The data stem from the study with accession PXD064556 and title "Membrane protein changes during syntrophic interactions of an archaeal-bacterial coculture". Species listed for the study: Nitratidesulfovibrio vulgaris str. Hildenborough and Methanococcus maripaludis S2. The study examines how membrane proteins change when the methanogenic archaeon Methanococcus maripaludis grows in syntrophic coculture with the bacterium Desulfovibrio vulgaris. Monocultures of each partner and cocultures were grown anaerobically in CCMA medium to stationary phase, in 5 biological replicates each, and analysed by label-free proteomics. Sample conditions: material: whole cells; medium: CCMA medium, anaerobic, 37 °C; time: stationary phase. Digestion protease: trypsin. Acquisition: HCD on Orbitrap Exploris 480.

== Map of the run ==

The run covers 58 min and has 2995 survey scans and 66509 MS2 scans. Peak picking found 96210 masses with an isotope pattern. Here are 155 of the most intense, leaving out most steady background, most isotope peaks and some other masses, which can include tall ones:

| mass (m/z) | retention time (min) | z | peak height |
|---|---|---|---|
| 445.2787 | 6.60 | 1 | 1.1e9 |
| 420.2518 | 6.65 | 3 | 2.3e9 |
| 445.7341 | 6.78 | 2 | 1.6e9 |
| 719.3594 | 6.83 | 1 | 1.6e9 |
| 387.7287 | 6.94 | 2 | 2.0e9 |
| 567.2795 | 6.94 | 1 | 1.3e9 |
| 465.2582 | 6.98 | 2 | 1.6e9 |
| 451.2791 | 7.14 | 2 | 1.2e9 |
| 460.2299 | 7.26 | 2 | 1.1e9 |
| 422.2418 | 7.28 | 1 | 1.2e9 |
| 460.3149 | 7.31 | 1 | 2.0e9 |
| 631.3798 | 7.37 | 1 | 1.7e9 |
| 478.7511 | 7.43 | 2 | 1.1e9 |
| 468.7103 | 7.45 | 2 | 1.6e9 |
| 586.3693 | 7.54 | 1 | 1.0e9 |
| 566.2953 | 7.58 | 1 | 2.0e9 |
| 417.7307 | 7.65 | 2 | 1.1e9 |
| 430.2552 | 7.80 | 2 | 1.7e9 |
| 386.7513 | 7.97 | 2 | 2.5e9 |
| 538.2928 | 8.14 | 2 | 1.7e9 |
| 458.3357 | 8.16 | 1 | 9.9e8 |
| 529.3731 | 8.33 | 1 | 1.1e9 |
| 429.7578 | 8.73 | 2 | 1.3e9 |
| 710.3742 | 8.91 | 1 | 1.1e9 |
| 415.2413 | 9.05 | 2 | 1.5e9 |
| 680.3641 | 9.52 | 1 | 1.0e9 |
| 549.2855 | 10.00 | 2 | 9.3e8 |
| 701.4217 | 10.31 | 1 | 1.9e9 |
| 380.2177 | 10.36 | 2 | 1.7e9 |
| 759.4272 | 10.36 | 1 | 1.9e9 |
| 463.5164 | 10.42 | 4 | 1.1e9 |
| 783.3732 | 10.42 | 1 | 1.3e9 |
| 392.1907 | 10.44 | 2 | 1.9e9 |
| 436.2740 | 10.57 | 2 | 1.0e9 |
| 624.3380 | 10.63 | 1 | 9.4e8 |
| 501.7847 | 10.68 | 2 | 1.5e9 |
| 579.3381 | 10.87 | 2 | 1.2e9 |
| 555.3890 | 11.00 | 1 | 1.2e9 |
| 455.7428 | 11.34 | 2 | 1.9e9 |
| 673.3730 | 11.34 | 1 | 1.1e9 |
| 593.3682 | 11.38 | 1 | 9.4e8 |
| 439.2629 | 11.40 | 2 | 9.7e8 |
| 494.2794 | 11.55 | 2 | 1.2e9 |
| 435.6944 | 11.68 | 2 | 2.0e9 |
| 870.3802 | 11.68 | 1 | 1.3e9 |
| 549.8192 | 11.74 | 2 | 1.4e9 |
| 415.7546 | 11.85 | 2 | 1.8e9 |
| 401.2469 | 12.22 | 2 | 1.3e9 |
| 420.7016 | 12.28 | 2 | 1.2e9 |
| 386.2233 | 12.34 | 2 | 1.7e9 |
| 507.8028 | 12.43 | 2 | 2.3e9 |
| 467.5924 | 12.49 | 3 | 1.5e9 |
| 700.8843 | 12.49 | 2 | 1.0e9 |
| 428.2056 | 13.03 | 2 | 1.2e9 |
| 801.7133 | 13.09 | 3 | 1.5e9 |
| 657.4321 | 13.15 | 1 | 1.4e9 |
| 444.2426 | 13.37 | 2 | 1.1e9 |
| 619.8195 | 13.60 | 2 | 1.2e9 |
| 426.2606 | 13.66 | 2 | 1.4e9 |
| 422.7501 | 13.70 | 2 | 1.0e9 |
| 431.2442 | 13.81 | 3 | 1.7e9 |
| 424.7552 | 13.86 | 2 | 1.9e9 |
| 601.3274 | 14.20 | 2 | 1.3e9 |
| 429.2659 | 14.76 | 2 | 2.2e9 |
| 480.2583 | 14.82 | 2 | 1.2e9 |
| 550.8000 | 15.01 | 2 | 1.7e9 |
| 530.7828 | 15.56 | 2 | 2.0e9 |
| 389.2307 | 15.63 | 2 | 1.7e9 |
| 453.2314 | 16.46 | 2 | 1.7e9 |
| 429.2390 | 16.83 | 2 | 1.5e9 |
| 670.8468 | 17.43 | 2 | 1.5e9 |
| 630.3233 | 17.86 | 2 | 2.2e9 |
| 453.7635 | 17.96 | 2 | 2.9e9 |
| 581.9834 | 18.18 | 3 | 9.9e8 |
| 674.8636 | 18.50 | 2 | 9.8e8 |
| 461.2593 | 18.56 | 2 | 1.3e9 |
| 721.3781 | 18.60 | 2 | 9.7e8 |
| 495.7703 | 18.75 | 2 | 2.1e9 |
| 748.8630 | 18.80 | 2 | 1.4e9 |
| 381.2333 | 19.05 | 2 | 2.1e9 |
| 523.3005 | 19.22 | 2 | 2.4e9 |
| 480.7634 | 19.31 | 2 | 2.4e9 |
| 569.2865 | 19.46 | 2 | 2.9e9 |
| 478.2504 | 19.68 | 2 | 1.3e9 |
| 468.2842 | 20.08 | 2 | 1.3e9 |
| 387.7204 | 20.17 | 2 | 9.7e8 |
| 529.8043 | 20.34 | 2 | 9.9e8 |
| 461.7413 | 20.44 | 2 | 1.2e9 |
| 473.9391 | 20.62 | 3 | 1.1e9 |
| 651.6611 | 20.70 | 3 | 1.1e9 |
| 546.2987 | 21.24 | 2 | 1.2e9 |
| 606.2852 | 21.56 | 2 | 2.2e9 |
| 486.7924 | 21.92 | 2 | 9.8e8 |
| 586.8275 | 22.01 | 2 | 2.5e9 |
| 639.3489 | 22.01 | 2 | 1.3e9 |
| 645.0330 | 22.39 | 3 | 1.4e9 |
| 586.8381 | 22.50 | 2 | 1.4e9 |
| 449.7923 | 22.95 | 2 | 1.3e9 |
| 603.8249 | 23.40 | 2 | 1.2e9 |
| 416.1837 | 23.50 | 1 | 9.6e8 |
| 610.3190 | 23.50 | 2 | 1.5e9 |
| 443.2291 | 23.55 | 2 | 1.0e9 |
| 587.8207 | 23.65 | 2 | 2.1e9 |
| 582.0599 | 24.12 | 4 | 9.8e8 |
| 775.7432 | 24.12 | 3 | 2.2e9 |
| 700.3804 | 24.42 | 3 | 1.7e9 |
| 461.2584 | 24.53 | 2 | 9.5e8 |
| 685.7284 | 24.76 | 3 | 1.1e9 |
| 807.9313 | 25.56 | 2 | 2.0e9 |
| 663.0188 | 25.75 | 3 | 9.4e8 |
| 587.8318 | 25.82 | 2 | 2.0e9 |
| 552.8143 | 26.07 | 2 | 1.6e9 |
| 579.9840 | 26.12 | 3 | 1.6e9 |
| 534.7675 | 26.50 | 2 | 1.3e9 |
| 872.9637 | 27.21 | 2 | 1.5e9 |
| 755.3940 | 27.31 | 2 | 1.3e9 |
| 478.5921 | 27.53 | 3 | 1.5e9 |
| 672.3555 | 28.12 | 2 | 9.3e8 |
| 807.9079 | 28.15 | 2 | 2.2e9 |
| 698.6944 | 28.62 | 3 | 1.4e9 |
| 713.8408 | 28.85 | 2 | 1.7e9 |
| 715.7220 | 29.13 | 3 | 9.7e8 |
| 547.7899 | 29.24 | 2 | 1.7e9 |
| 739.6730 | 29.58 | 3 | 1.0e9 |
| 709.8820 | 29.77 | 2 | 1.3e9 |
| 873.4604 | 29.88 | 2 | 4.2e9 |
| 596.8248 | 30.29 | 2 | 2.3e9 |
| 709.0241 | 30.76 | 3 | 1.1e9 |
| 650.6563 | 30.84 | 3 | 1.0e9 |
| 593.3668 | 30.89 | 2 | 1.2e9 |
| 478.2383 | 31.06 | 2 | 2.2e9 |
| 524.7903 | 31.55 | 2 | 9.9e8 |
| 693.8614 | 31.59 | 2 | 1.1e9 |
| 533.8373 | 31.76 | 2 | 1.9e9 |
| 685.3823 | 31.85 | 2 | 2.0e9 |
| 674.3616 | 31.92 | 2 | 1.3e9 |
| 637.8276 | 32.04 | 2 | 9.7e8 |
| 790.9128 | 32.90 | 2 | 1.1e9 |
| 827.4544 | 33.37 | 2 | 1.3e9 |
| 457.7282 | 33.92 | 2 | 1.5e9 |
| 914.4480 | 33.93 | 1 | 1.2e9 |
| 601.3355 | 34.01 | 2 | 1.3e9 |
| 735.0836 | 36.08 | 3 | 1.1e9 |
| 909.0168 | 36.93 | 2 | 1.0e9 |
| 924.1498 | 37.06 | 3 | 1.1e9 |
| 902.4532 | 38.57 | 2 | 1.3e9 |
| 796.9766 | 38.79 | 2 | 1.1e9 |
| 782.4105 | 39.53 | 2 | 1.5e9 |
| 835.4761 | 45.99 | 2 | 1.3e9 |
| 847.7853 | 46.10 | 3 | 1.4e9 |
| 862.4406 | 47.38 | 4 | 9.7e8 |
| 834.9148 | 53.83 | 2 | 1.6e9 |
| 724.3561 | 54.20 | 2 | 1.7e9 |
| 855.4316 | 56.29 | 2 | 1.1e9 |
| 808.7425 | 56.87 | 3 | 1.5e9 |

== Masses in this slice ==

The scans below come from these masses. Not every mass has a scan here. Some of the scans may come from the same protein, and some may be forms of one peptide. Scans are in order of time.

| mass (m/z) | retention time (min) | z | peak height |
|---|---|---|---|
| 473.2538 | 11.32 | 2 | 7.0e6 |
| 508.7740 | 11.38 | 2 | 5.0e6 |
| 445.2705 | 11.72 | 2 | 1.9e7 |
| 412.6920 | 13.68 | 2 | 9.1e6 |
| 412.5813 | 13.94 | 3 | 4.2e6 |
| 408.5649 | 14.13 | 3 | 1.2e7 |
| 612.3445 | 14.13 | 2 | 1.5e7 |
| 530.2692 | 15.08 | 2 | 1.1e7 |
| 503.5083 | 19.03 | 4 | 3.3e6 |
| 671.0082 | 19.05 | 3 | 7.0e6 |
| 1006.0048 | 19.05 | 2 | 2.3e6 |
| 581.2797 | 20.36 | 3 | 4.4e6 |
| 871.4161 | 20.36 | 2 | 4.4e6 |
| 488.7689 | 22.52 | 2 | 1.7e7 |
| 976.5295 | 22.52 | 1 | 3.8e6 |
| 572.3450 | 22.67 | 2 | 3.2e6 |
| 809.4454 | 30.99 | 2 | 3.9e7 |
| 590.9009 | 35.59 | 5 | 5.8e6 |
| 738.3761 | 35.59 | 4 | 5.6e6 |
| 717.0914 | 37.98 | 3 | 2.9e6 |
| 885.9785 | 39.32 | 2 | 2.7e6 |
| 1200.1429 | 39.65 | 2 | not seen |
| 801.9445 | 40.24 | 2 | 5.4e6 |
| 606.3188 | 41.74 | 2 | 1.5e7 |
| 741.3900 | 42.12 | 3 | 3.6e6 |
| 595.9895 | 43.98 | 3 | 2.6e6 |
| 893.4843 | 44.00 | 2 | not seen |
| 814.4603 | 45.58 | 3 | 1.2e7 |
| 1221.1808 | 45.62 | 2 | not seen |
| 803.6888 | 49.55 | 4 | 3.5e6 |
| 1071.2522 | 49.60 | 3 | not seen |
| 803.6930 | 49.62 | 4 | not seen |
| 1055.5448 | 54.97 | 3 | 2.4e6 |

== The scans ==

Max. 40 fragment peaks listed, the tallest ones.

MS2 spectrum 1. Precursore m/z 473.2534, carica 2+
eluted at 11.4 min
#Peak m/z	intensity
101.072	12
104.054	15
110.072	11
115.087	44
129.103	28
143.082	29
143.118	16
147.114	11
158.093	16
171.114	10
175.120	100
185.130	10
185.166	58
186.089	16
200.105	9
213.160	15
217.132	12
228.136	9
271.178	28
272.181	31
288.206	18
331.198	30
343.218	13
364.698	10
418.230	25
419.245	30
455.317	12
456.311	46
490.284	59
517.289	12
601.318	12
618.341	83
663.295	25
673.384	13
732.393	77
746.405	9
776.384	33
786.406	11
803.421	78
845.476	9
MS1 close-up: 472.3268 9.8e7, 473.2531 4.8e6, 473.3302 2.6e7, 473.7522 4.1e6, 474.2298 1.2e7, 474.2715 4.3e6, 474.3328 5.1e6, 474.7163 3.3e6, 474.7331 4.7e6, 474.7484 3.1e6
Top hit: AAGQQAMLR (very high, 99%)
Protein: Lipid-A-disaccharide synthase (lpxB, Q72CC2, Nitratidesulfovibrio vulgaris)
Annotated peaks:
mz,ion
101.072,immonium Q
104.054,immonium M
115.087,a2
143.082,b2
158.093,y1-NH3
175.120,y1
186.089,int(GQ)
200.105,b3
271.178,y2-NH3
288.206,y2
419.245,y3
490.284,y4
601.318,y5-NH3
618.341,y5
746.405,y6
786.406,y7-NH3
803.421,y7
Further peaks fit a co-eluting peptide: VISNISPSK (2+), giving y1 147.114, b2 213.160, y3 331.198, y4 418.230, y7 732.393, y8 845.476

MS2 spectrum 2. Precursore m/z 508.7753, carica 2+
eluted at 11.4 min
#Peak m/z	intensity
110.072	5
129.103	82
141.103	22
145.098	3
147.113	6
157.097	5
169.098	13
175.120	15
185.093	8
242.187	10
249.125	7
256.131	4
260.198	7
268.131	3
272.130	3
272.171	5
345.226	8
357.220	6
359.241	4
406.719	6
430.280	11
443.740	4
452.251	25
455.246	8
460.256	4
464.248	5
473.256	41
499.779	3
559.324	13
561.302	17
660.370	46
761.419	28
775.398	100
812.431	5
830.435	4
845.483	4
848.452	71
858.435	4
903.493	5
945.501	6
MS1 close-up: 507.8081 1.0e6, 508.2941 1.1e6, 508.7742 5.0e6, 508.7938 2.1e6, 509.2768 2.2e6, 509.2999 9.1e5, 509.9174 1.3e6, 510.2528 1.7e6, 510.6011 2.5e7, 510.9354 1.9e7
Top hit: APSTTEAALR (very high, 99%)
Protein: Lipid-A-disaccharide synthase (lpxB, Q72CC2, Nitratidesulfovibrio vulgaris)
Annotated peaks:
mz,ion
141.103,a2
157.097,int(PS-CO)
169.098,b2
175.120,y1
185.093,int(PS)
256.131,b3
359.241,y3
430.280,y4
464.248,y9-H2O++
473.256,y9++
559.324,y5
660.370,y6
761.419,y7
830.435,y8-H2O
848.452,y8
945.501,y9
Further peaks fit a co-eluting peptide: LKDVTDAVR (2+), giving b2 242.187, y3 345.226, y4 460.256, y5 561.302, y7 775.398, y8 903.493

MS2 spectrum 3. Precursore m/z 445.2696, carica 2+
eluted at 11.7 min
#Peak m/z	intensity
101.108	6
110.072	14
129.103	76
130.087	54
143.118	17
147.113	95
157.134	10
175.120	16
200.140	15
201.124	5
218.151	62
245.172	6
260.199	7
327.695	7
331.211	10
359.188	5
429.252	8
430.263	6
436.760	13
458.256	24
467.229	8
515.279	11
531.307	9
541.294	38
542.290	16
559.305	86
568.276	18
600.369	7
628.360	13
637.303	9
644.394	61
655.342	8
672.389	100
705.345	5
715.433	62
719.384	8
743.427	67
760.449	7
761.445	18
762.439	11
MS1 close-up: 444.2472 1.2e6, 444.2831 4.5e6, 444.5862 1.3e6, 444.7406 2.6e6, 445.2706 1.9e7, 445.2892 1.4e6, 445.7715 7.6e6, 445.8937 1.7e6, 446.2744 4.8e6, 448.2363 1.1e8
Top hit: RMAVTLAK (very high, 99%)
Protein: Phosphoheptose isomerase (gmhA, Q72AV1, Nitratidesulfovibrio vulgaris)
Annotated peaks:
mz,ion
101.108,immonium K
129.103,y1-H2O
130.087,y1-NH3
147.113,y1
200.140,y2-H2O
201.124,y2-NH3
218.151,y2
327.695,b6-H2O++
359.188,b3
430.263,a4
436.760,parent-NH3++
458.256,b4
531.307,a5
541.294,b5-H2O
559.305,b5
644.394,a6
672.389,b6
715.433,a7
743.427,b7

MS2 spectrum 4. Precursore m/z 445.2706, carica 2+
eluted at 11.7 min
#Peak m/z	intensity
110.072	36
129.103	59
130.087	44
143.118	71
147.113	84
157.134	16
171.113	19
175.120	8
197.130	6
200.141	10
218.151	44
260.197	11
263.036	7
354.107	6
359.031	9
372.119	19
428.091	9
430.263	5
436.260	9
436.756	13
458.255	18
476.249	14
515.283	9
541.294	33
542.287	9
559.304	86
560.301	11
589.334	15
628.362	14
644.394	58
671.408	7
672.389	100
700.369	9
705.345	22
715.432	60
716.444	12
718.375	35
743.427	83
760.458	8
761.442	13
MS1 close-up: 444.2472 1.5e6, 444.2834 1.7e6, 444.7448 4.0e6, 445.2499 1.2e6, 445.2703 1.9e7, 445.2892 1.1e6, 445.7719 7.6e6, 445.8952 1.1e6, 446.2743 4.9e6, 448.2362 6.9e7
Same precursor as scan 3 and at about the same time. Recurring here: that scan's b4, b5, b6, b7, y1 and y2.
Top hit: RMAVTLAK (high, 95%)
Protein: Phosphoheptose isomerase (gmhA, Q72AV1, Nitratidesulfovibrio vulgaris)
Annotated peaks:
mz,ion
129.103,y1-H2O
130.087,y1-NH3
143.118,int(AV-CO)
147.113,y1
171.113,int(AV)
200.141,y2-H2O
218.151,y2
430.263,a4
436.260,parent-H2O++
436.756,parent-NH3++
458.255,b4
541.294,b5-H2O
559.304,b5
644.394,a6
672.389,b6
715.432,a7
743.427,b7

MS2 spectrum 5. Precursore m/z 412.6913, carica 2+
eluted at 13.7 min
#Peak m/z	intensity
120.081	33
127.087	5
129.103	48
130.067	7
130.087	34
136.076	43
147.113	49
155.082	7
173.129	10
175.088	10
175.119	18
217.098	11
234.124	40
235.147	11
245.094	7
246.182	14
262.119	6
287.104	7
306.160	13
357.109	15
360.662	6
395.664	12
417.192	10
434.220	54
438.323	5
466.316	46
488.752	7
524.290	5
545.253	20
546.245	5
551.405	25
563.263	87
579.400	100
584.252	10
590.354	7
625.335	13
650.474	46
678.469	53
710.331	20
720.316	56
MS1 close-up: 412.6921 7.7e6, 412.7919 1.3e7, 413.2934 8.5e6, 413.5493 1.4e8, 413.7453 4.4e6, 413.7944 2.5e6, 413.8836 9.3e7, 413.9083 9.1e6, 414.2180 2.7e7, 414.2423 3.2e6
Top hit: no reliable match

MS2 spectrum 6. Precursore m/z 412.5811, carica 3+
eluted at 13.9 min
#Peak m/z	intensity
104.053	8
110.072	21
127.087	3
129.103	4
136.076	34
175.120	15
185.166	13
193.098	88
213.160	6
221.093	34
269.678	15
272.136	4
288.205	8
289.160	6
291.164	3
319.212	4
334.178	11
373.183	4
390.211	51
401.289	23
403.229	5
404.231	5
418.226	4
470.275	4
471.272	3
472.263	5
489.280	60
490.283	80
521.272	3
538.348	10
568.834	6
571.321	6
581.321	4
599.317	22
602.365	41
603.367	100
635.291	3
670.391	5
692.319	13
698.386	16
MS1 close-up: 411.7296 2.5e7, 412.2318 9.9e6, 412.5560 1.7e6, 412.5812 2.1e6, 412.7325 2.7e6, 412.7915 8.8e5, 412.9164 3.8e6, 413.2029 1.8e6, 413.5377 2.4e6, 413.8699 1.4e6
Top hit: VVRDEVHILR (very high, 99%)
Protein: Plasmid stabilization system family protein (DVU_2035, Q72AG0, Nitratidesulfovibrio vulgaris)
Annotated peaks:
mz,ion
110.072,immonium H
175.120,y1
269.678,y4++
288.205,y2
319.212,y5++
401.289,y3
418.226,b7++
470.275,b4
538.348,y4
568.834,y9++
571.321,a5
599.317,b5
670.391,a6
698.386,b6

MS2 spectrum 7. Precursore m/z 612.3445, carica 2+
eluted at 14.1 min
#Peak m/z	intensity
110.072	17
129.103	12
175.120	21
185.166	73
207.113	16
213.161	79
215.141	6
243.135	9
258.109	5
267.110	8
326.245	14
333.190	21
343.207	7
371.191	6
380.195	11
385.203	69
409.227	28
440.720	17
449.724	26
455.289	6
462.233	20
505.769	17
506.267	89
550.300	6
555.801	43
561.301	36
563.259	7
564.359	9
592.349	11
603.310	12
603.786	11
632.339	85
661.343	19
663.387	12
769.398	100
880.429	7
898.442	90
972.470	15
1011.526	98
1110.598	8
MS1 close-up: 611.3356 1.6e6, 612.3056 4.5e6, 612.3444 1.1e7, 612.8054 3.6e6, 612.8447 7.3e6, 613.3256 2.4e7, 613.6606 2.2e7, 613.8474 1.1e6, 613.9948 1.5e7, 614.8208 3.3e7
Top hit: IVIEHAVEGTR (very high, 99%)
Protein: Phosphoheptose isomerase (gmhA, Q72AV1, Nitratidesulfovibrio vulgaris)
Annotated peaks:
mz,ion
110.072,immonium H
175.120,y1
185.166,a2
213.161,b2
215.141,int(IE-CO)
243.135,int(IE)
267.110,int(EH)
326.245,b3
333.190,y3
380.195,int(IEH)
385.203,y7++
440.720,y8-H2O++
449.724,y8++
455.289,b4
462.233,y4
506.267,y9++
555.801,y10++
561.301,y5
592.349,b5
632.339,y6
663.387,b6
769.398,y7
880.429,y8-H2O
898.442,y8
1011.526,y9
1110.598,y10

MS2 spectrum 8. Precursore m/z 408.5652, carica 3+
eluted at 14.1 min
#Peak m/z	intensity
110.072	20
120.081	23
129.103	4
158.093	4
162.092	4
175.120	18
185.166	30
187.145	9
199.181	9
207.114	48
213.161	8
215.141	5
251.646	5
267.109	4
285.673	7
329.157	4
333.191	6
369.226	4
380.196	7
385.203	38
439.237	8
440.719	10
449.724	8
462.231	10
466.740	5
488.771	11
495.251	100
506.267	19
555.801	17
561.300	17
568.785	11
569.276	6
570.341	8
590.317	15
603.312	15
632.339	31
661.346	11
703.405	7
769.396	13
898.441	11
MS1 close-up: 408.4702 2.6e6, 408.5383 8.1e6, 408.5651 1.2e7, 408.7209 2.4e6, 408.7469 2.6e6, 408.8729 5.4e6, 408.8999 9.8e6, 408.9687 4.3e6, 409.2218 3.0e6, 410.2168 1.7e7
Same neutral mass as scan 7, at another charge and at about the same time. The peaks in common include scan 7's y5, y6, y7, y7++, y8, y8++, y9++ and y10++.
Top hit: IVIEHAVEGTR (very high, 99%)
Protein: Phosphoheptose isomerase (gmhA, Q72AV1, Nitratidesulfovibrio vulgaris)
Annotated peaks:
mz,ion
110.072,immonium H
158.093,y1-NH3
175.120,y1
185.166,a2
213.161,b2
267.109,int(EH)
333.191,y3
380.196,int(IEH)
385.203,y7++
440.719,y8-H2O++
449.724,y8++
462.231,y4
506.267,y9++
555.801,y10++
561.300,y5
632.339,y6
769.396,y7
898.441,y8

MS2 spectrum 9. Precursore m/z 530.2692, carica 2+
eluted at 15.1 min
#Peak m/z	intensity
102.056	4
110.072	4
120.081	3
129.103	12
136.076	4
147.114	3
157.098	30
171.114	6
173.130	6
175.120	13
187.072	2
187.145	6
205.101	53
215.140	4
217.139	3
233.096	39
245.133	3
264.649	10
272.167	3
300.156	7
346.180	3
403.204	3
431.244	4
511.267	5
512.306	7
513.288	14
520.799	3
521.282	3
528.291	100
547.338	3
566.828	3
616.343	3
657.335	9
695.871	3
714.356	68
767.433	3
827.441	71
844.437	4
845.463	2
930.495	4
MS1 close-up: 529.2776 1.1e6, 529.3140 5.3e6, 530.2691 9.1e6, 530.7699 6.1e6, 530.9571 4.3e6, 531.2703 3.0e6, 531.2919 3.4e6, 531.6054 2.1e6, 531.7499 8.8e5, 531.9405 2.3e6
Top hit: TMLGEPGAAGR (very high, 99%)
Protein: Lipid-A-disaccharide synthase (lpxB, Q72CC2, Nitratidesulfovibrio vulgaris)
Annotated peaks:
mz,ion
102.056,immonium E
171.114,int(LG)
175.120,y1
187.072,int(GE)
205.101,a2
217.139,int(ML-CO)
233.096,b2
245.133,int(ML)
264.649,y6++
300.156,int(LGE)
346.180,b3
403.204,b4
511.267,y6-NH3
528.291,y6
657.335,y7
714.356,y8
827.441,y9

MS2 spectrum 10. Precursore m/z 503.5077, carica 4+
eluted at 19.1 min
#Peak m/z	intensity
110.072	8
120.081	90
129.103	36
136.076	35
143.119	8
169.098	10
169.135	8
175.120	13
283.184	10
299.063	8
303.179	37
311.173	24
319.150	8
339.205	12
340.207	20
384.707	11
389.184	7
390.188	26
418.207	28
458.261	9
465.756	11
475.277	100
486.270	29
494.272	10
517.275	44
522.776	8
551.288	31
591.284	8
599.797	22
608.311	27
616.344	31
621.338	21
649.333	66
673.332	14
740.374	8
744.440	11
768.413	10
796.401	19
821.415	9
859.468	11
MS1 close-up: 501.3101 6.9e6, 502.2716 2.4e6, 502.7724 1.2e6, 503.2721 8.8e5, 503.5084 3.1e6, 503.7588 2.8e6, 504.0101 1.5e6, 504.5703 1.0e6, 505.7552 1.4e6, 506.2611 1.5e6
Top hit: LRESYFNGNADKVVDGAR (very high, 99%)
Protein: Phosphoheptose isomerase (gmhA, Q72AV1, Nitratidesulfovibrio vulgaris)
Annotated peaks:
mz,ion
120.081,immonium F
136.076,immonium Y
175.120,y1
303.179,y3
390.188,b6-NH3++
418.207,y4
465.756,y9++
486.270,b4
517.275,y5
522.776,y10++
551.288,y11++
599.797,y12-NH3++
608.311,y12++
616.344,y6
621.338,a5
649.333,b5
673.332,y13-NH3++
744.440,y7
768.413,a6
796.401,b6
859.468,y8

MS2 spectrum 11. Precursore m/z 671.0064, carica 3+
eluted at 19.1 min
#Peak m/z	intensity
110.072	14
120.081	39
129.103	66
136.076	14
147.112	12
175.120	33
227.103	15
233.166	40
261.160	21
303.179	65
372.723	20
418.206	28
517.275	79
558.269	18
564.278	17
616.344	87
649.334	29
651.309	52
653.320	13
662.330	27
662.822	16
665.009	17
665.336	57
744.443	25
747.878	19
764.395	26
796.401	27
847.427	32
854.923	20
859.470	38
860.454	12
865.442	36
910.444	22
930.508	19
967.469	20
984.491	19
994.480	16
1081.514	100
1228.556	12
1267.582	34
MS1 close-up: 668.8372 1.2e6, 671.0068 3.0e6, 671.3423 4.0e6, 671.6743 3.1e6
The same neutral mass as scan 10, at another charge and at about the same time. Recurring here: scan 10's b6, y1, y3, y4, y5, y6, y7 and y8.
Top hit: LRESYFNGNADKVVDGAR (very high, 99%)
Protein: Phosphoheptose isomerase (gmhA, Q72AV1, Nitratidesulfovibrio vulgaris)
Annotated peaks:
mz,ion
120.081,immonium F
136.076,immonium Y
175.120,y1
303.179,y3
372.723,y7++
418.206,y4
517.275,y5
616.344,y6
649.334,b5
665.009,parent-H2O+++
665.336,parent-NH3+++
744.443,y7
747.878,b13++
796.401,b6
854.923,b15++
859.470,y8
910.444,b7
930.508,y9
967.469,b8
1081.514,b9
1267.582,b11
Further peaks fit a co-eluting peptide: IFSETLSSSQSR (2+), giving b2 261.160, y5 564.278, y6 651.309, y7 764.395, y8 865.442, y9 994.480

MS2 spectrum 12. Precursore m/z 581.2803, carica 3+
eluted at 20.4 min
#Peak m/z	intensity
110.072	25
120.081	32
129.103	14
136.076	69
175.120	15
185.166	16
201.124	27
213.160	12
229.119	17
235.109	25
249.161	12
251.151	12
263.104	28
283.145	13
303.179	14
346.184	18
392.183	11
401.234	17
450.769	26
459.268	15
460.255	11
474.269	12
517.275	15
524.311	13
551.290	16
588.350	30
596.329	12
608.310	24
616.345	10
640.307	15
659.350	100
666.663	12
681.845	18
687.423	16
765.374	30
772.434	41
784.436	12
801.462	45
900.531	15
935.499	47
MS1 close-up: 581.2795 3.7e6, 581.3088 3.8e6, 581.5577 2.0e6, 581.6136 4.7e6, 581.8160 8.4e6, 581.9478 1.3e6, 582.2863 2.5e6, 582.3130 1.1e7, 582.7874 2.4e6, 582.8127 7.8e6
Relative to scan 11, the neutral mass is about 269.18 Da lighter. The peaks in common include that scan's y1, y3, y5 and y6.
Top hit: ESYFNGNADKVVDGAR (high, 90%)
Protein: Phosphoheptose isomerase (gmhA, Q72AV1, Nitratidesulfovibrio vulgaris)
Annotated peaks:
mz,ion
120.081,immonium F
136.076,immonium Y
175.120,y1
303.179,y3
517.275,y5
551.290,y11++
608.310,y12++
616.345,y6
681.845,y13++

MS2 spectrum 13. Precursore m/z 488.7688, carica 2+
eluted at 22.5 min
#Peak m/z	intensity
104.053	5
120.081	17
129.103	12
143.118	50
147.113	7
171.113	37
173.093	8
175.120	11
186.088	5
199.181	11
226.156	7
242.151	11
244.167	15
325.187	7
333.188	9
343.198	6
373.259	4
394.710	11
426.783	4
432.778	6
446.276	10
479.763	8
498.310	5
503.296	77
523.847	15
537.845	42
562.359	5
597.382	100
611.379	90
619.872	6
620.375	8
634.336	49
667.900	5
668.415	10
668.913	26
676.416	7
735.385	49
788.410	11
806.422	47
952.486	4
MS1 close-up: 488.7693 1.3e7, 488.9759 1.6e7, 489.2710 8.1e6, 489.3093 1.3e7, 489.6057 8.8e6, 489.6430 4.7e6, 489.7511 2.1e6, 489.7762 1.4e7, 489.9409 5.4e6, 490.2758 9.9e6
Top hit: GLATMGLTGR (very high, 99%)
Protein: Phosphoheptose isomerase (gmhA, Q72AV1, Nitratidesulfovibrio vulgaris)
Annotated peaks:
mz,ion
104.053,immonium M
143.118,a2
171.113,b2
173.093,int(AT)
175.120,y1
242.151,b3
325.187,b4-H2O
333.188,y3
343.198,b4
394.710,y8-H2O++
446.276,y4
479.763,parent-H2O++
503.296,y5
634.336,y6
735.385,y7
788.410,y8-H2O
806.422,y8

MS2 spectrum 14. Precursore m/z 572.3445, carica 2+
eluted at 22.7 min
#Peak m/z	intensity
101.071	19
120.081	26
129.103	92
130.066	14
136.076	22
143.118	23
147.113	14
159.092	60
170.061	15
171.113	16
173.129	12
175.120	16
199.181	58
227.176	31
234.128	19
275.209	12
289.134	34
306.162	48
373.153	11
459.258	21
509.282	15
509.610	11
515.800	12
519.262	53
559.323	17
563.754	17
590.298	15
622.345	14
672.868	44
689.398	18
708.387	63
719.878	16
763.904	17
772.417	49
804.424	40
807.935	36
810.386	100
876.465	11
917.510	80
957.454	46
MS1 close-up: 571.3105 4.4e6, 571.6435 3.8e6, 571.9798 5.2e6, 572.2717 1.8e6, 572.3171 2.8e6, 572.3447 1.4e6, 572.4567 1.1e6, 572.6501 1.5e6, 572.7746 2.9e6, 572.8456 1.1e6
Top hit: IIIDDLTGRK (very high, 99%)
Protein: Lipid-A-disaccharide synthase (lpxB, Q72CC2, Nitratidesulfovibrio vulgaris)
Annotated peaks:
mz,ion
129.103,y1-H2O
147.113,y1
199.181,a2
227.176,b2
459.258,y8++
515.800,y9++
689.398,y6
804.424,y7
917.510,y8

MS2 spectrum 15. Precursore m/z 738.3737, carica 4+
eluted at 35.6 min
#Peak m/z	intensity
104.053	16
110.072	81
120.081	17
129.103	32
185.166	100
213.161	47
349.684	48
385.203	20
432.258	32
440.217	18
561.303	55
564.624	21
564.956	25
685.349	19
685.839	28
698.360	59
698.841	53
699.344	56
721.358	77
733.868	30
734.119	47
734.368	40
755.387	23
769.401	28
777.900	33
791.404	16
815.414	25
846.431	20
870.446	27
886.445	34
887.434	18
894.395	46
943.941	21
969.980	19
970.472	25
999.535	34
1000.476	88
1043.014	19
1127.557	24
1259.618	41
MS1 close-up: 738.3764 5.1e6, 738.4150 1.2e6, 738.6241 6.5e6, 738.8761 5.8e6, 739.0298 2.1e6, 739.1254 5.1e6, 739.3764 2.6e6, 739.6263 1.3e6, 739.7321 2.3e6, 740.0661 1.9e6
Top hit: LALRDMDAIMEHIAKDDAATAHEVASR (very high, 99%)
Protein: Plasmid stabilization system family protein (DVU_2035, Q72AG0, Nitratidesulfovibrio vulgaris)
Annotated peaks:
mz,ion
104.053,immonium M
110.072,immonium H
349.684,y6++
385.203,y7++
432.258,y4
561.303,y5
564.624,y16+++
564.956,y16+++ isotope
685.839,y13++
698.360,y6
698.841,b12++
699.344,b12++ isotope
721.358,y14++
733.868,parent-H2O++++
734.119,parent-NH3++++
734.368,parent-NH3++++ isotope
755.387,b13++
769.401,y7
777.900,y15++
815.414,b7
846.431,y16++
870.446,y8
886.445,b8
969.980,b17++
999.535,b9
1127.557,y11
1259.618,b11

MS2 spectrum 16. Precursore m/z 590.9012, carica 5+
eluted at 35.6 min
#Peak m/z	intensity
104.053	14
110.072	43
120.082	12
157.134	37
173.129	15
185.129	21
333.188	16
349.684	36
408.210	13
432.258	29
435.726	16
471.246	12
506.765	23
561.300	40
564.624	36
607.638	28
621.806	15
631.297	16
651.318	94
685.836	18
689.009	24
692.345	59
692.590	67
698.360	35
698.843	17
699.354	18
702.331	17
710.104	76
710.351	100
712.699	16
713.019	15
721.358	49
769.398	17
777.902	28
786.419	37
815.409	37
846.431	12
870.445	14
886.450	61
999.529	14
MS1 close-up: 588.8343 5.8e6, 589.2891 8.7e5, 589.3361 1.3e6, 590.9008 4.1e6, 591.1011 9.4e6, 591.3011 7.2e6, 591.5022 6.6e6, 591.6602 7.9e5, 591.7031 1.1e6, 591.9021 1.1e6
The same neutral mass as scan 15, in a different charge state and at about the same time. Recurring here: that scan's y6++, y7, y8, y13++, y14++, y15++, y16++ and y16+++.
Top hit: LALRDMDAIMEHIAKDDAATAHEVASR (very high, 99%)
Protein: Plasmid stabilization system family protein (DVU_2035, Q72AG0, Nitratidesulfovibrio vulgaris)
Annotated peaks:
mz,ion
104.053,immonium M
110.072,immonium H
157.134,a2
185.129,b2
333.188,y3
349.684,y6++
408.210,b7++
432.258,y4
435.726,y8++
471.246,y9++
506.765,y10++
561.300,y5
564.624,y16+++
607.638,y17+++
621.806,b11-NH3++
651.318,y18+++
685.836,y13++
689.009,y19+++
698.360,y6
698.843,b12++
712.699,y20+++
721.358,y14++
769.398,y7
777.902,y15++
815.409,b7
846.431,y16++
870.445,y8
886.450,b8
999.529,b9

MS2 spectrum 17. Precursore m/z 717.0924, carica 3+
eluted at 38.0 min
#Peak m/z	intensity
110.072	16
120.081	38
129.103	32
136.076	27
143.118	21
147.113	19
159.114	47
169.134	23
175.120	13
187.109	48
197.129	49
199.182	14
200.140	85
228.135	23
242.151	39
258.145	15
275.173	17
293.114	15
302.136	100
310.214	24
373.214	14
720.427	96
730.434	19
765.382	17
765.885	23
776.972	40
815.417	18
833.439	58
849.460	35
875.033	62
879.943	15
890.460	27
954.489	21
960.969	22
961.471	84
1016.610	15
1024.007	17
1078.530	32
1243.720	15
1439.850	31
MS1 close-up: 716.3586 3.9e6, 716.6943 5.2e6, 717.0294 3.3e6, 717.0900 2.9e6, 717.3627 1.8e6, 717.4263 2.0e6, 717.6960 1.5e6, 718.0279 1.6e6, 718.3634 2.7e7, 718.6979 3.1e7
Top hit: SVDVPVLPVGGLTGKPLTLMR (high, 90%)
Protein: Glycosyl transferase, group 1 family protein (DVU_3046, Q726R0, Nitratidesulfovibrio vulgaris)
Annotated peaks:
mz,ion
159.114,a2
175.120,y1
187.109,b2
228.135,int(GGL)
302.136,b3
310.214,int(PVL)
720.427,y14++
730.434,y6
776.972,y15++
875.033,y17++
1016.610,y9
1243.720,y12
1439.850,y14

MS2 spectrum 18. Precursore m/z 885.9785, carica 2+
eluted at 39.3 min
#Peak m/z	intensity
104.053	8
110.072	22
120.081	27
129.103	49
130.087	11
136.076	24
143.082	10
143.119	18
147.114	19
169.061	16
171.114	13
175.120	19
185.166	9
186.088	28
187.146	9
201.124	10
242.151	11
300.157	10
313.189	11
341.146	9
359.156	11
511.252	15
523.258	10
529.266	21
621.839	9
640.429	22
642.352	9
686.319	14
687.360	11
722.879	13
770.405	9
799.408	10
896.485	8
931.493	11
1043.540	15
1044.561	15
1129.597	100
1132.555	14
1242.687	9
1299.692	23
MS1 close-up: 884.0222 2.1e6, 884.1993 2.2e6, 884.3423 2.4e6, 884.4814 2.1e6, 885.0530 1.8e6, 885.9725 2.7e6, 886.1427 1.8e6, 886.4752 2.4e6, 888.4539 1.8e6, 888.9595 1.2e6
Top hit: AATDLGIPVYYYISPK (high, 90%)
Protein: Lipid-A-disaccharide synthase (lpxB, Q72CC2, Nitratidesulfovibrio vulgaris)
Annotated peaks:
mz,ion
129.103,y1-H2O
130.087,y1-NH3
136.076,immonium Y
143.082,b2
143.119,int(LG-CO)
147.114,y1
171.114,int(LG)
201.124,int(IS)
313.189,y3-H2O
341.146,b4-H2O
359.156,b4
511.252,b6-H2O
523.258,int(PVYY)
529.266,b6
621.839,y10++
642.352,b7
686.319,int(PVYYY)
770.405,y6
799.408,int(PVYYYI)
1129.597,y9
1242.687,y10
1299.692,y11

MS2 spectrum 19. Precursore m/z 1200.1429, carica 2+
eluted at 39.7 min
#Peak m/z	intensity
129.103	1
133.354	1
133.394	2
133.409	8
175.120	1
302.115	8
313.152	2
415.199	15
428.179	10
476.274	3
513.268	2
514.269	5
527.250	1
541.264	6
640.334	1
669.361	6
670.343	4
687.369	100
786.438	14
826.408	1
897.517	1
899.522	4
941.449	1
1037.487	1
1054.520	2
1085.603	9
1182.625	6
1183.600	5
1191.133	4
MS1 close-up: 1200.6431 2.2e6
Top hit: ATGPVIAQHAAAWLDAPEALAAVR (low, 60%)
Protein: Lipid-A-disaccharide synthase (lpxB, Q72CC2, Nitratidesulfovibrio vulgaris), if the peptide is right
Annotated peaks:
mz,ion
175.120,y1
897.517,y9
1085.603,y21++
1191.133,parent-H2O++

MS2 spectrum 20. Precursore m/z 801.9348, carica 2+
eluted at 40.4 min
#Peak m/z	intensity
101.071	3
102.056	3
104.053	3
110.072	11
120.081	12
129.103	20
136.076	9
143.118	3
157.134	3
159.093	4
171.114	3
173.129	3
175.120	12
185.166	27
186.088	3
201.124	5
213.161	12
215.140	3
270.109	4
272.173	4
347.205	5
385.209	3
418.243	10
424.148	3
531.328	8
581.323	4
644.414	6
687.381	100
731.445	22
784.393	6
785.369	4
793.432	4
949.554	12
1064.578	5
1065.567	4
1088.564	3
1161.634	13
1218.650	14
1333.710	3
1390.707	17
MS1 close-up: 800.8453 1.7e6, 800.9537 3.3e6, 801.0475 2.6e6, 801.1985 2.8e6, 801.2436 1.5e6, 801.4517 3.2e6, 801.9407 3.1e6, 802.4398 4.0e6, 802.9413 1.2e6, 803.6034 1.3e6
Top hit: LVGDGPDFASLLATAR (very high, 99%)
Protein: Glycosyl transferase, group 1 family protein (DVU_3046, Q726R0, Nitratidesulfovibrio vulgaris)
Annotated peaks:
mz,ion
120.081,immonium F
173.129,int(SL-CO)
175.120,y1
185.166,a2
201.124,int(SL)
213.161,b2
270.109,int(DGP)
347.205,y3
385.209,b4
418.243,y4
531.328,y5
581.323,y11++
644.414,y6
731.445,y7
949.554,y9
1064.578,y10
1161.634,y11
1218.650,y12
1390.707,y14

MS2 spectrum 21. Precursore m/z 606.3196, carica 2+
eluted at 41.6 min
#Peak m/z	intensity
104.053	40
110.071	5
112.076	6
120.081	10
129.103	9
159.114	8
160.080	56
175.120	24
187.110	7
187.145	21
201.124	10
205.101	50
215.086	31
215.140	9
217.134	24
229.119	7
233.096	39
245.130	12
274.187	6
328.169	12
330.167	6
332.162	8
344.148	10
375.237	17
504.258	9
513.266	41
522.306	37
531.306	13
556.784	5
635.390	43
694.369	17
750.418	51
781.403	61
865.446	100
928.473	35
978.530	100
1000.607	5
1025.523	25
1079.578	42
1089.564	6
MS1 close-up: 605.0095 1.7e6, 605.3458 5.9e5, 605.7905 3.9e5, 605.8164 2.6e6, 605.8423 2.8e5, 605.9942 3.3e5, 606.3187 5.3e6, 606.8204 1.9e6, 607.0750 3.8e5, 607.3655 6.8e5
Top hit: VSPFSYWLGR (very high, 99%)
Protein: Lipid-A-disaccharide synthase (lpxB, Q72CC2, Nitratidesulfovibrio vulgaris)
Annotated peaks:
mz,ion
120.081,immonium F
159.114,a2
175.120,y1
187.110,b2
332.162,int(SPF)
504.258,y8-H2O++
513.266,y8++
531.306,y4
556.784,y9++
694.369,y5
781.403,y6
928.473,y7
1025.523,y8
Further peaks fit a co-eluting peptide: MTLDDLFTVR (2+), giving b2 233.096, y2 274.187, y3 375.237, y4 522.306, y5 635.390, y6 750.418, y7 865.446, y8 978.530, y9 1079.578

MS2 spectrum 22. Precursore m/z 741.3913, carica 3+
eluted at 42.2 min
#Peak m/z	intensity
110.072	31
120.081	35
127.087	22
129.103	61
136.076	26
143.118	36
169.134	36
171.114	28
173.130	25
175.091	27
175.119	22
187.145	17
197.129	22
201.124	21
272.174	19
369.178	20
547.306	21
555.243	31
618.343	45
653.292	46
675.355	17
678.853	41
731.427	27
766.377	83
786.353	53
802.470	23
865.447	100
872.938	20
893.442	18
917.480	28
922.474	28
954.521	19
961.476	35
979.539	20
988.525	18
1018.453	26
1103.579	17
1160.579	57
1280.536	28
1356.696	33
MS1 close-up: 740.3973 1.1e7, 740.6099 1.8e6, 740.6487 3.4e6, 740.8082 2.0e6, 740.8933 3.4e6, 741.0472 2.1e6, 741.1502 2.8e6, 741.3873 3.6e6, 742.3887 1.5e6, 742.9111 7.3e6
Top hit: HDETGLLVPVGDADALAAVMAR selected as M+1 (very high, 99%)
Protein: Glycosyl transferase, group 1 family protein (DVU_3046, Q726R0, Nitratidesulfovibrio vulgaris)
Annotated peaks:
mz,ion
110.072,immonium H
143.118,int(GL-CO)
169.134,int(VP-CO)
171.114,int(GL)
175.119,y1
197.129,int(VP)
369.178,int(PVGD)
547.306,y5
555.243,int(PVGDAD)
618.343,y6
653.292,b6
678.853,y14++
731.427,y7
766.377,b7
802.470,y8
865.447,b8
988.525,y10
1160.579,y12
1356.696,y14

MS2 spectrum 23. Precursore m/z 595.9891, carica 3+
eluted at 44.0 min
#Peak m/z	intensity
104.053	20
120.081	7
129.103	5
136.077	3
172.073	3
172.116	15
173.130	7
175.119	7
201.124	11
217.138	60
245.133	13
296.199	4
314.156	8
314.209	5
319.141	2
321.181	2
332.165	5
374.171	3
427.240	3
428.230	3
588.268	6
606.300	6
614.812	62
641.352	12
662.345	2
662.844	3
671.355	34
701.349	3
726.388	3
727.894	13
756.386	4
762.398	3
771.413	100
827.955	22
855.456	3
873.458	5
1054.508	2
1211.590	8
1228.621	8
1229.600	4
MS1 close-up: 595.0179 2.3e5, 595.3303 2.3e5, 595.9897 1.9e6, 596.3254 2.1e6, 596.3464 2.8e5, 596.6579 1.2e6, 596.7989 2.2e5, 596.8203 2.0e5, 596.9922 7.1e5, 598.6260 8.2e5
Top hit: MLSILPFEVDFYRR (very high, 99%)
Protein: Lipid-A-disaccharide synthase (lpxB, Q72CC2, Nitratidesulfovibrio vulgaris)
Annotated peaks:
mz,ion
104.053,immonium M
120.081,immonium F
136.077,immonium Y
173.130,int(LS-CO)
175.119,y1
201.124,int(LS)
217.138,a2
245.133,b2
296.199,int(LSI-H2O)
314.156,b3-H2O
314.209,int(LSI)
321.181,y4++
332.165,b3
374.171,int(PFE)
427.240,b4-H2O
428.230,y6++
588.268,int(PFEVD)
606.300,y9-NH3++
614.812,y9++
641.352,y4
662.345,y10-H2O++
662.844,y10-NH3++
671.355,y10++
727.894,y11++
756.386,y5
762.398,y12-H2O++
771.413,y12++
827.955,y13++
855.456,y6
1211.590,y9-NH3
1228.621,y9

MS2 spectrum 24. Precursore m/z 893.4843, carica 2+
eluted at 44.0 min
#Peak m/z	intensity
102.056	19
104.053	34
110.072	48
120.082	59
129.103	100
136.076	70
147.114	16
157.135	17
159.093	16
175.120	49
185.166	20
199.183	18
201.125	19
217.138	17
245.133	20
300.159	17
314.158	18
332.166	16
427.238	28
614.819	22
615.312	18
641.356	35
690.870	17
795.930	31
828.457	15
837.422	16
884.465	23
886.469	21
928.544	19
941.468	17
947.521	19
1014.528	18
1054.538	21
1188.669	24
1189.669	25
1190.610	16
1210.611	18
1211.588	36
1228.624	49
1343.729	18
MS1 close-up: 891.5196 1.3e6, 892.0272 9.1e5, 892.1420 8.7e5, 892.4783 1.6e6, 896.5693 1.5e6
Same neutral mass as scan 23, in a different charge state and at about the same time. Shared peaks include that scan's b2, b3, y1, y4, y9 and y9++.
Top hit: MLSILPFEVDFYRR (high, 90%)
Protein: Lipid-A-disaccharide synthase (lpxB, Q72CC2, Nitratidesulfovibrio vulgaris)
Annotated peaks:
mz,ion
102.056,immonium E
104.053,immonium M
120.082,immonium F
136.076,immonium Y
175.120,y1
201.125,int(LS)
217.138,a2
245.133,b2
314.158,b3-H2O
332.166,b3
427.238,b4-H2O
614.819,y9++
641.356,y4
884.465,parent-H2O++
1210.611,y9-H2O
1211.588,y9-NH3
1228.624,y9

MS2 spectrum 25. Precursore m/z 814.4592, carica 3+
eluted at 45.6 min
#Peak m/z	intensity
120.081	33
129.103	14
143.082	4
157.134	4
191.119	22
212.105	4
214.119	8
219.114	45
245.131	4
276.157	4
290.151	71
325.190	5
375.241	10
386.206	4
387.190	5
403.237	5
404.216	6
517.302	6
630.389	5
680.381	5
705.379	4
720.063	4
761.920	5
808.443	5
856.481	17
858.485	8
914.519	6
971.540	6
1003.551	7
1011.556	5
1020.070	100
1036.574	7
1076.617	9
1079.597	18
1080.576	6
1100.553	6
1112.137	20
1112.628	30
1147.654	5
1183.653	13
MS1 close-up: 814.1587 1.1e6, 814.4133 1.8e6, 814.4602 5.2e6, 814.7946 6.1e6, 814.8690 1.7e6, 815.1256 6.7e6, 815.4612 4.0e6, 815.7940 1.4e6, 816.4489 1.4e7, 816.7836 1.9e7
Top hit: FAALPNLVLDREVFPELLQEK (very high, 99%)
Protein: Lipid-A-disaccharide synthase (lpxB, Q72CC2, Nitratidesulfovibrio vulgaris)
Annotated peaks:
mz,ion
120.081,immonium F
129.103,y1-H2O
143.082,int(AA)
191.119,a2
212.105,int(PN)
219.114,b2
245.131,int(FP)
276.157,y2
290.151,b3
325.190,int(LPN)
375.241,a4
386.206,y3-H2O
387.190,y3-NH3
403.237,b4
404.216,y3
517.302,y4
630.389,y5
808.443,y13++
856.481,y7
914.519,y15++
971.540,y16++
1003.551,y8
1011.556,y17-NH3++
1020.070,y17++
1076.617,y18++
1112.137,y19++
1147.654,y20++

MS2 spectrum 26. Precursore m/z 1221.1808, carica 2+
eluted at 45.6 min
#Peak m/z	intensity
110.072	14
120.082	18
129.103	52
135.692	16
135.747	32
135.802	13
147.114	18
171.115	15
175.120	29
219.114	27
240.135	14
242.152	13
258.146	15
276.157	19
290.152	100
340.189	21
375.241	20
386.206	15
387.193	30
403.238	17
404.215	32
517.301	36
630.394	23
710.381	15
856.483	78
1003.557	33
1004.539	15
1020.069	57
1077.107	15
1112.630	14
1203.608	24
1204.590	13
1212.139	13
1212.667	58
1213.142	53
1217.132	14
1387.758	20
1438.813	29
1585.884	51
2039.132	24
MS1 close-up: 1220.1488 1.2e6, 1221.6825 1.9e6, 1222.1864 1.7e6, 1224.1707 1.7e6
The same neutral mass as scan 25, in a different charge state and at about the same time. Recurring here: scan 25's b3, b4, y2, y3, y4, y7, y8 and y17++.
Top hit: FAALPNLVLDREVFPELLQEK (very high, 99%)
Protein: Lipid-A-disaccharide synthase (lpxB, Q72CC2, Nitratidesulfovibrio vulgaris)
Annotated peaks:
mz,ion
120.082,immonium F
129.103,y1-H2O
147.114,y1
219.114,b2
242.152,int(LQ)
258.146,y2-H2O
276.157,y2
290.152,b3
340.189,int(PEL)
375.241,a4
386.206,y3-H2O
387.193,y3-NH3
403.238,b4
404.215,y3
517.301,y4
710.381,int(PELLQE)
856.483,y7
1003.557,y8
1020.069,y17++
1212.667,parent-NH3++
1387.758,y11
1438.813,b13
1585.884,b14
2039.132,y17

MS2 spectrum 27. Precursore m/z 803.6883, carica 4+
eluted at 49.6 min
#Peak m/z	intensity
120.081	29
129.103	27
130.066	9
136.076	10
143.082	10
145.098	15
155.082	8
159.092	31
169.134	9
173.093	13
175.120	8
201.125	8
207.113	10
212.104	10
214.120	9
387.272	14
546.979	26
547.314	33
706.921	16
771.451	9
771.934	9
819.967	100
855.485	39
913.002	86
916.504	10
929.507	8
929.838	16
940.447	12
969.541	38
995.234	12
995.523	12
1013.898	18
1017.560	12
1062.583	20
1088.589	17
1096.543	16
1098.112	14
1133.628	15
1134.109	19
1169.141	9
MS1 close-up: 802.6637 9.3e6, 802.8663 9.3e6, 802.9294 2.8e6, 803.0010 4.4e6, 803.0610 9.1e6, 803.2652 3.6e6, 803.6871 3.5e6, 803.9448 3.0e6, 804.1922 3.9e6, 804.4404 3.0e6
Top hit: ATGPVIAQHAAAWLDAPEALAAVRSELDVLR (high, 90%)
Protein: Lipid-A-disaccharide synthase (lpxB, Q72CC2, Nitratidesulfovibrio vulgaris)
Annotated peaks:
mz,ion
143.082,int(AA)
145.098,a2
155.082,b2-H2O
159.092,immonium W
173.093,b2
175.120,y1
212.104,b3-H2O
214.120,int(AAA)
387.272,y3
546.979,y15+++
547.314,y15+++ isotope
706.921,y13++
771.451,y14++
819.967,y15++
855.485,y16++
913.002,y17++
929.507,y26+++
929.838,y26+++ isotope
969.541,y18++
1013.898,y29+++
1017.560,b11
1062.583,y19++
1088.589,b12
1098.112,y20++
1133.628,y21++
1169.141,y22++

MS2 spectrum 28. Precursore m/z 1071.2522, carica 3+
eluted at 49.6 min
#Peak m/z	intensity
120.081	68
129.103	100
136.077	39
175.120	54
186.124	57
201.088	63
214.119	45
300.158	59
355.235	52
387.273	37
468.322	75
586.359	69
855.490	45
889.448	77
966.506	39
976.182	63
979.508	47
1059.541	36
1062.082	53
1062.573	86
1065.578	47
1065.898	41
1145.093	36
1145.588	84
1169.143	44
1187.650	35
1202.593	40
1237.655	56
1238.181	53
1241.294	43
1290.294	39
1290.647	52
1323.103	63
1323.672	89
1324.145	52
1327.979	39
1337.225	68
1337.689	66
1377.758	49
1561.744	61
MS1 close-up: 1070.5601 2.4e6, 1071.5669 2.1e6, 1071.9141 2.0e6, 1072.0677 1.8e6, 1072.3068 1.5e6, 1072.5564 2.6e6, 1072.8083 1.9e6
Same neutral mass as scan 27, in a different charge state and at about the same time. The peaks in common include scan 27's y1, y3, y16++, y19++ and y22++.
Top hit: ATGPVIAQHAAAWLDAPEALAAVRSELDVLR (low, 60%)
Protein: Lipid-A-disaccharide synthase (lpxB, Q72CC2, Nitratidesulfovibrio vulgaris), if the peptide is right
Annotated peaks:
mz,ion
175.120,y1
214.119,int(AAA)
300.158,int(LDA)
387.273,y3
855.490,y16++
1062.573,y19++
1065.578,parent-NH3+++
1169.143,y22++
1237.655,y23++
1290.647,b26-NH3++
1337.225,y25++
Further peaks fit a co-eluting peptide: AAVILISDGEANVGMDPVTAAK (2+), giving b4 355.235, b5 468.322, y6 586.359, y9 889.448

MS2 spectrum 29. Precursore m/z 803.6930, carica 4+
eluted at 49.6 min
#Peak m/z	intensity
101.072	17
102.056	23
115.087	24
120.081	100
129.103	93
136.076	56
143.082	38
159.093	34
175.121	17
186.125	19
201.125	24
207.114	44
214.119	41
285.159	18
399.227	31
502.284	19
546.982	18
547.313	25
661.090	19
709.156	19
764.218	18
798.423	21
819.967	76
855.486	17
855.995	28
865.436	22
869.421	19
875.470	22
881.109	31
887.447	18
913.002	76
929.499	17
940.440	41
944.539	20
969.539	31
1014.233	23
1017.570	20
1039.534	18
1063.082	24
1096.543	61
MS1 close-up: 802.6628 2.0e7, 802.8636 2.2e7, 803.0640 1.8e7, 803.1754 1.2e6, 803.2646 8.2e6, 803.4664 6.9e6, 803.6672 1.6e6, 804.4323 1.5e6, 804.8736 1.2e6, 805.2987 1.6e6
Same precursor as scan 27 and at about the same time. Shared peaks include scan 27's b11, y1, y15++, y15+++, y16++, y17++, y18++ and y26+++.
Top hit: ATGPVIAQHAAAWLDAPEALAAVRSELDVLR (low, 60%)
Protein: Lipid-A-disaccharide synthase (lpxB, Q72CC2, Nitratidesulfovibrio vulgaris), if the peptide is right
Annotated peaks:
mz,ion
101.072,immonium Q
102.056,immonium E
159.093,immonium W
175.121,y1
214.119,int(AAA)
546.982,y15+++
547.313,y15+++ isotope
819.967,y15++
855.486,y16++
855.995,y16++ isotope
875.470,b9
913.002,y17++
929.499,y26+++
969.539,y18++
1017.570,b11

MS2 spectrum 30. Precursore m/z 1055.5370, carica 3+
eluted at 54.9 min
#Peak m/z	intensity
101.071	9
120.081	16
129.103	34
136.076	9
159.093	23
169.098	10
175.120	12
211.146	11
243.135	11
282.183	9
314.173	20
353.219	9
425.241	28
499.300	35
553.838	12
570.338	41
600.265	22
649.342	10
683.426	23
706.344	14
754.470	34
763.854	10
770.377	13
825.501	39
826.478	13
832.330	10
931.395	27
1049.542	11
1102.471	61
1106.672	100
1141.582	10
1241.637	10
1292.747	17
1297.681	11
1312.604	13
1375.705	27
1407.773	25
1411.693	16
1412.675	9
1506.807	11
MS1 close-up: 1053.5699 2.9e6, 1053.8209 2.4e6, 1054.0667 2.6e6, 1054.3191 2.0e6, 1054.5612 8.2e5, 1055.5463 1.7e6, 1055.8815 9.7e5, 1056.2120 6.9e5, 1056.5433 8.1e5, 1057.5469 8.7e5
Top hit: HGMEVDYVGNPLVDMVDWPALAAIAPVAGR selected as M+1 (very high, 99%)
Protein: Lipid-A-disaccharide synthase (lpxB, Q72CC2, Nitratidesulfovibrio vulgaris)
Annotated peaks:
mz,ion
136.076,immonium Y
159.093,immonium W
169.098,int(PA)
175.120,y1
211.146,int(PL)
282.183,int(PAL)
353.219,int(PALA)
425.241,int(PLVD)
499.300,y5
553.838,y12++
570.338,y6
600.265,b11++
683.426,y7
706.344,b13++
754.470,y8
763.854,b14++
825.501,y9
832.330,b7
931.395,b8
1102.471,b10
1106.672,y12
1292.747,y13
1312.604,b12
1407.773,y14
1411.693,b13

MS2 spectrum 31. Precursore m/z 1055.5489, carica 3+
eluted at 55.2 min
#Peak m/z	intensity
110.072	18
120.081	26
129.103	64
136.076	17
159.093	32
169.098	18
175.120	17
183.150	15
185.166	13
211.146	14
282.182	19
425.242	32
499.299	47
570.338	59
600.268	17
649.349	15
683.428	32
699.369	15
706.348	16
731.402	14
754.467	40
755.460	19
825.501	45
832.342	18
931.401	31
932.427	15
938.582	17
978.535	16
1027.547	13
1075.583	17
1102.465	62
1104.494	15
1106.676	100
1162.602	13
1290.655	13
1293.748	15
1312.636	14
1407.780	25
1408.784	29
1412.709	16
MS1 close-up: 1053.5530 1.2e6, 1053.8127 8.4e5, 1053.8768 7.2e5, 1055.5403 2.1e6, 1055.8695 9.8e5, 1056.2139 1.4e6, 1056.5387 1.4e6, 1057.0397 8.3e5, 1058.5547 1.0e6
Top hit: HGMEVDYVGNPLVDMVDWPALAAIAPVAGR selected as M+1 (high, 90%)
Protein: Lipid-A-disaccharide synthase (lpxB, Q72CC2, Nitratidesulfovibrio vulgaris)
Annotated peaks:
mz,ion
110.072,immonium H
136.076,immonium Y
159.093,immonium W
169.098,int(PA)
175.120,y1
183.150,int(PL-CO)
211.146,int(PL)
282.182,int(PAL)
425.242,int(PLVD)
499.299,y5
570.338,y6
600.268,b11++
683.428,y7
706.348,b13++
754.467,y8
825.501,y9
832.342,b7
931.401,b8
938.582,y10
1102.465,b10
1104.494,b20-H2O++
1106.676,y12
1407.780,y14
1408.784,y14 isotope

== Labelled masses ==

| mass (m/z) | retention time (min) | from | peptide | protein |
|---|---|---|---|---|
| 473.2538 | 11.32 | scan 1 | AAGQQAMLR | lpxB |
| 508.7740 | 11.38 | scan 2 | APSTTEAALR | lpxB |
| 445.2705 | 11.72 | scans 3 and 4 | RMAVTLAK | gmhA |
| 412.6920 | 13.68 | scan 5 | not assigned | - |
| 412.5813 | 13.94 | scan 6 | VVRDEVHILR | Plasmid stabilization system family protein (Q72AG0) |
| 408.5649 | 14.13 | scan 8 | IVIEHAVEGTR | gmhA |
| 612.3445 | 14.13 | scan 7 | IVIEHAVEGTR | gmhA |
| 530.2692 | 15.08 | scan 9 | TMLGEPGAAGR | lpxB |
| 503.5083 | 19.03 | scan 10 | LRESYFNGNADKVVDGAR | gmhA |
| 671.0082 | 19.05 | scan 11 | LRESYFNGNADKVVDGAR | gmhA |
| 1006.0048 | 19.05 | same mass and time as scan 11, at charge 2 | LRESYFNGNADKVVDGAR | gmhA |
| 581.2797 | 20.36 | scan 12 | ESYFNGNADKVVDGAR | gmhA |
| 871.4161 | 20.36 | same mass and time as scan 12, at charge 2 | ESYFNGNADKVVDGAR | gmhA |
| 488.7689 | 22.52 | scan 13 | GLATMGLTGR | gmhA |
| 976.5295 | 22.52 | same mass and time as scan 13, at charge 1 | GLATMGLTGR | gmhA |
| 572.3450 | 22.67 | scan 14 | IIIDDLTGRK | lpxB |
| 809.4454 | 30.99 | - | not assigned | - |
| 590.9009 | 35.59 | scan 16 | LALRDMDAIMEHIAKDDAATAHEVASR | Plasmid stabilization system family protein (Q72AG0) |
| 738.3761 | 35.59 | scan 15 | LALRDMDAIMEHIAKDDAATAHEVASR | Plasmid stabilization system family protein (Q72AG0) |
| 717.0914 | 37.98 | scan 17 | SVDVPVLPVGGLTGKPLTLMR | Glycosyl transferase, group 1 family protein (Q726R0) |
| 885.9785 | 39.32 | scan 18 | AATDLGIPVYYYISPK | lpxB |
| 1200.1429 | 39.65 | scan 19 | ATGPVIAQHAAAWLDAPEALAAVR (uncertain) | lpxB, if the peptide is right |
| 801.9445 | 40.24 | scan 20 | LVGDGPDFASLLATAR | Glycosyl transferase, group 1 family protein (Q726R0) |
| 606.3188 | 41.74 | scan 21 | VSPFSYWLGR | lpxB |
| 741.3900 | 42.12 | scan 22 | HDETGLLVPVGDADALAAVMAR selected as M+1 | Glycosyl transferase, group 1 family protein (Q726R0) |
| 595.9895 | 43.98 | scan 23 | MLSILPFEVDFYRR | lpxB |
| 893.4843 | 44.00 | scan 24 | MLSILPFEVDFYRR | lpxB |
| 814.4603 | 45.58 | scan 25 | FAALPNLVLDREVFPELLQEK | lpxB |
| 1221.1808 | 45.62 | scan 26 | FAALPNLVLDREVFPELLQEK | lpxB |
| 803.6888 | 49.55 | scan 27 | ATGPVIAQHAAAWLDAPEALAAVRSELDVLR | lpxB |
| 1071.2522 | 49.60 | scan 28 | ATGPVIAQHAAAWLDAPEALAAVRSELDVLR (uncertain) | lpxB, if the peptide is right |
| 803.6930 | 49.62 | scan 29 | ATGPVIAQHAAAWLDAPEALAAVRSELDVLR (uncertain) | lpxB, if the peptide is right |
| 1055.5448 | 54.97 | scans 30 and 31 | HGMEVDYVGNPLVDMVDWPALAAIAPVAGR selected as M+1 | lpxB |

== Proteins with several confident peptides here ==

- Scans 1, 2, 9, 14, 18, 21, 23, 24, 25, 26, 27, 30 and 31: 10 peptides of Lipid-A-disaccharide synthase (lpxB, Q72CC2, Nitratidesulfovibrio vulgaris). These scans cover residues 44-52, 105-120, 139-182, 222-231, 282-291, 298-360 and 364-373 of its 376 residues. Scans 19, 28 and 29 may belong here too.
- Scans 3, 4, 7, 8, 10, 11, 12 and 13: 5 peptides of Phosphoheptose isomerase (gmhA, Q72AV1, Nitratidesulfovibrio vulgaris). These scans cover residues 8-44 and 140-149 of its 208 residues.
- Scans 6, 15 and 16: 2 peptides of Plasmid stabilization system family protein (DVU_2035, Q72AG0, Nitratidesulfovibrio vulgaris). These scans cover residues 11-37 and 76-85 of its 95 residues.
- Scans 17, 20 and 22: 3 peptides of Glycosyl transferase, group 1 family protein (DVU_3046, Q726R0, Nitratidesulfovibrio vulgaris). These scans cover residues 50-70, 213-228 and 292-313 of its 368 residues.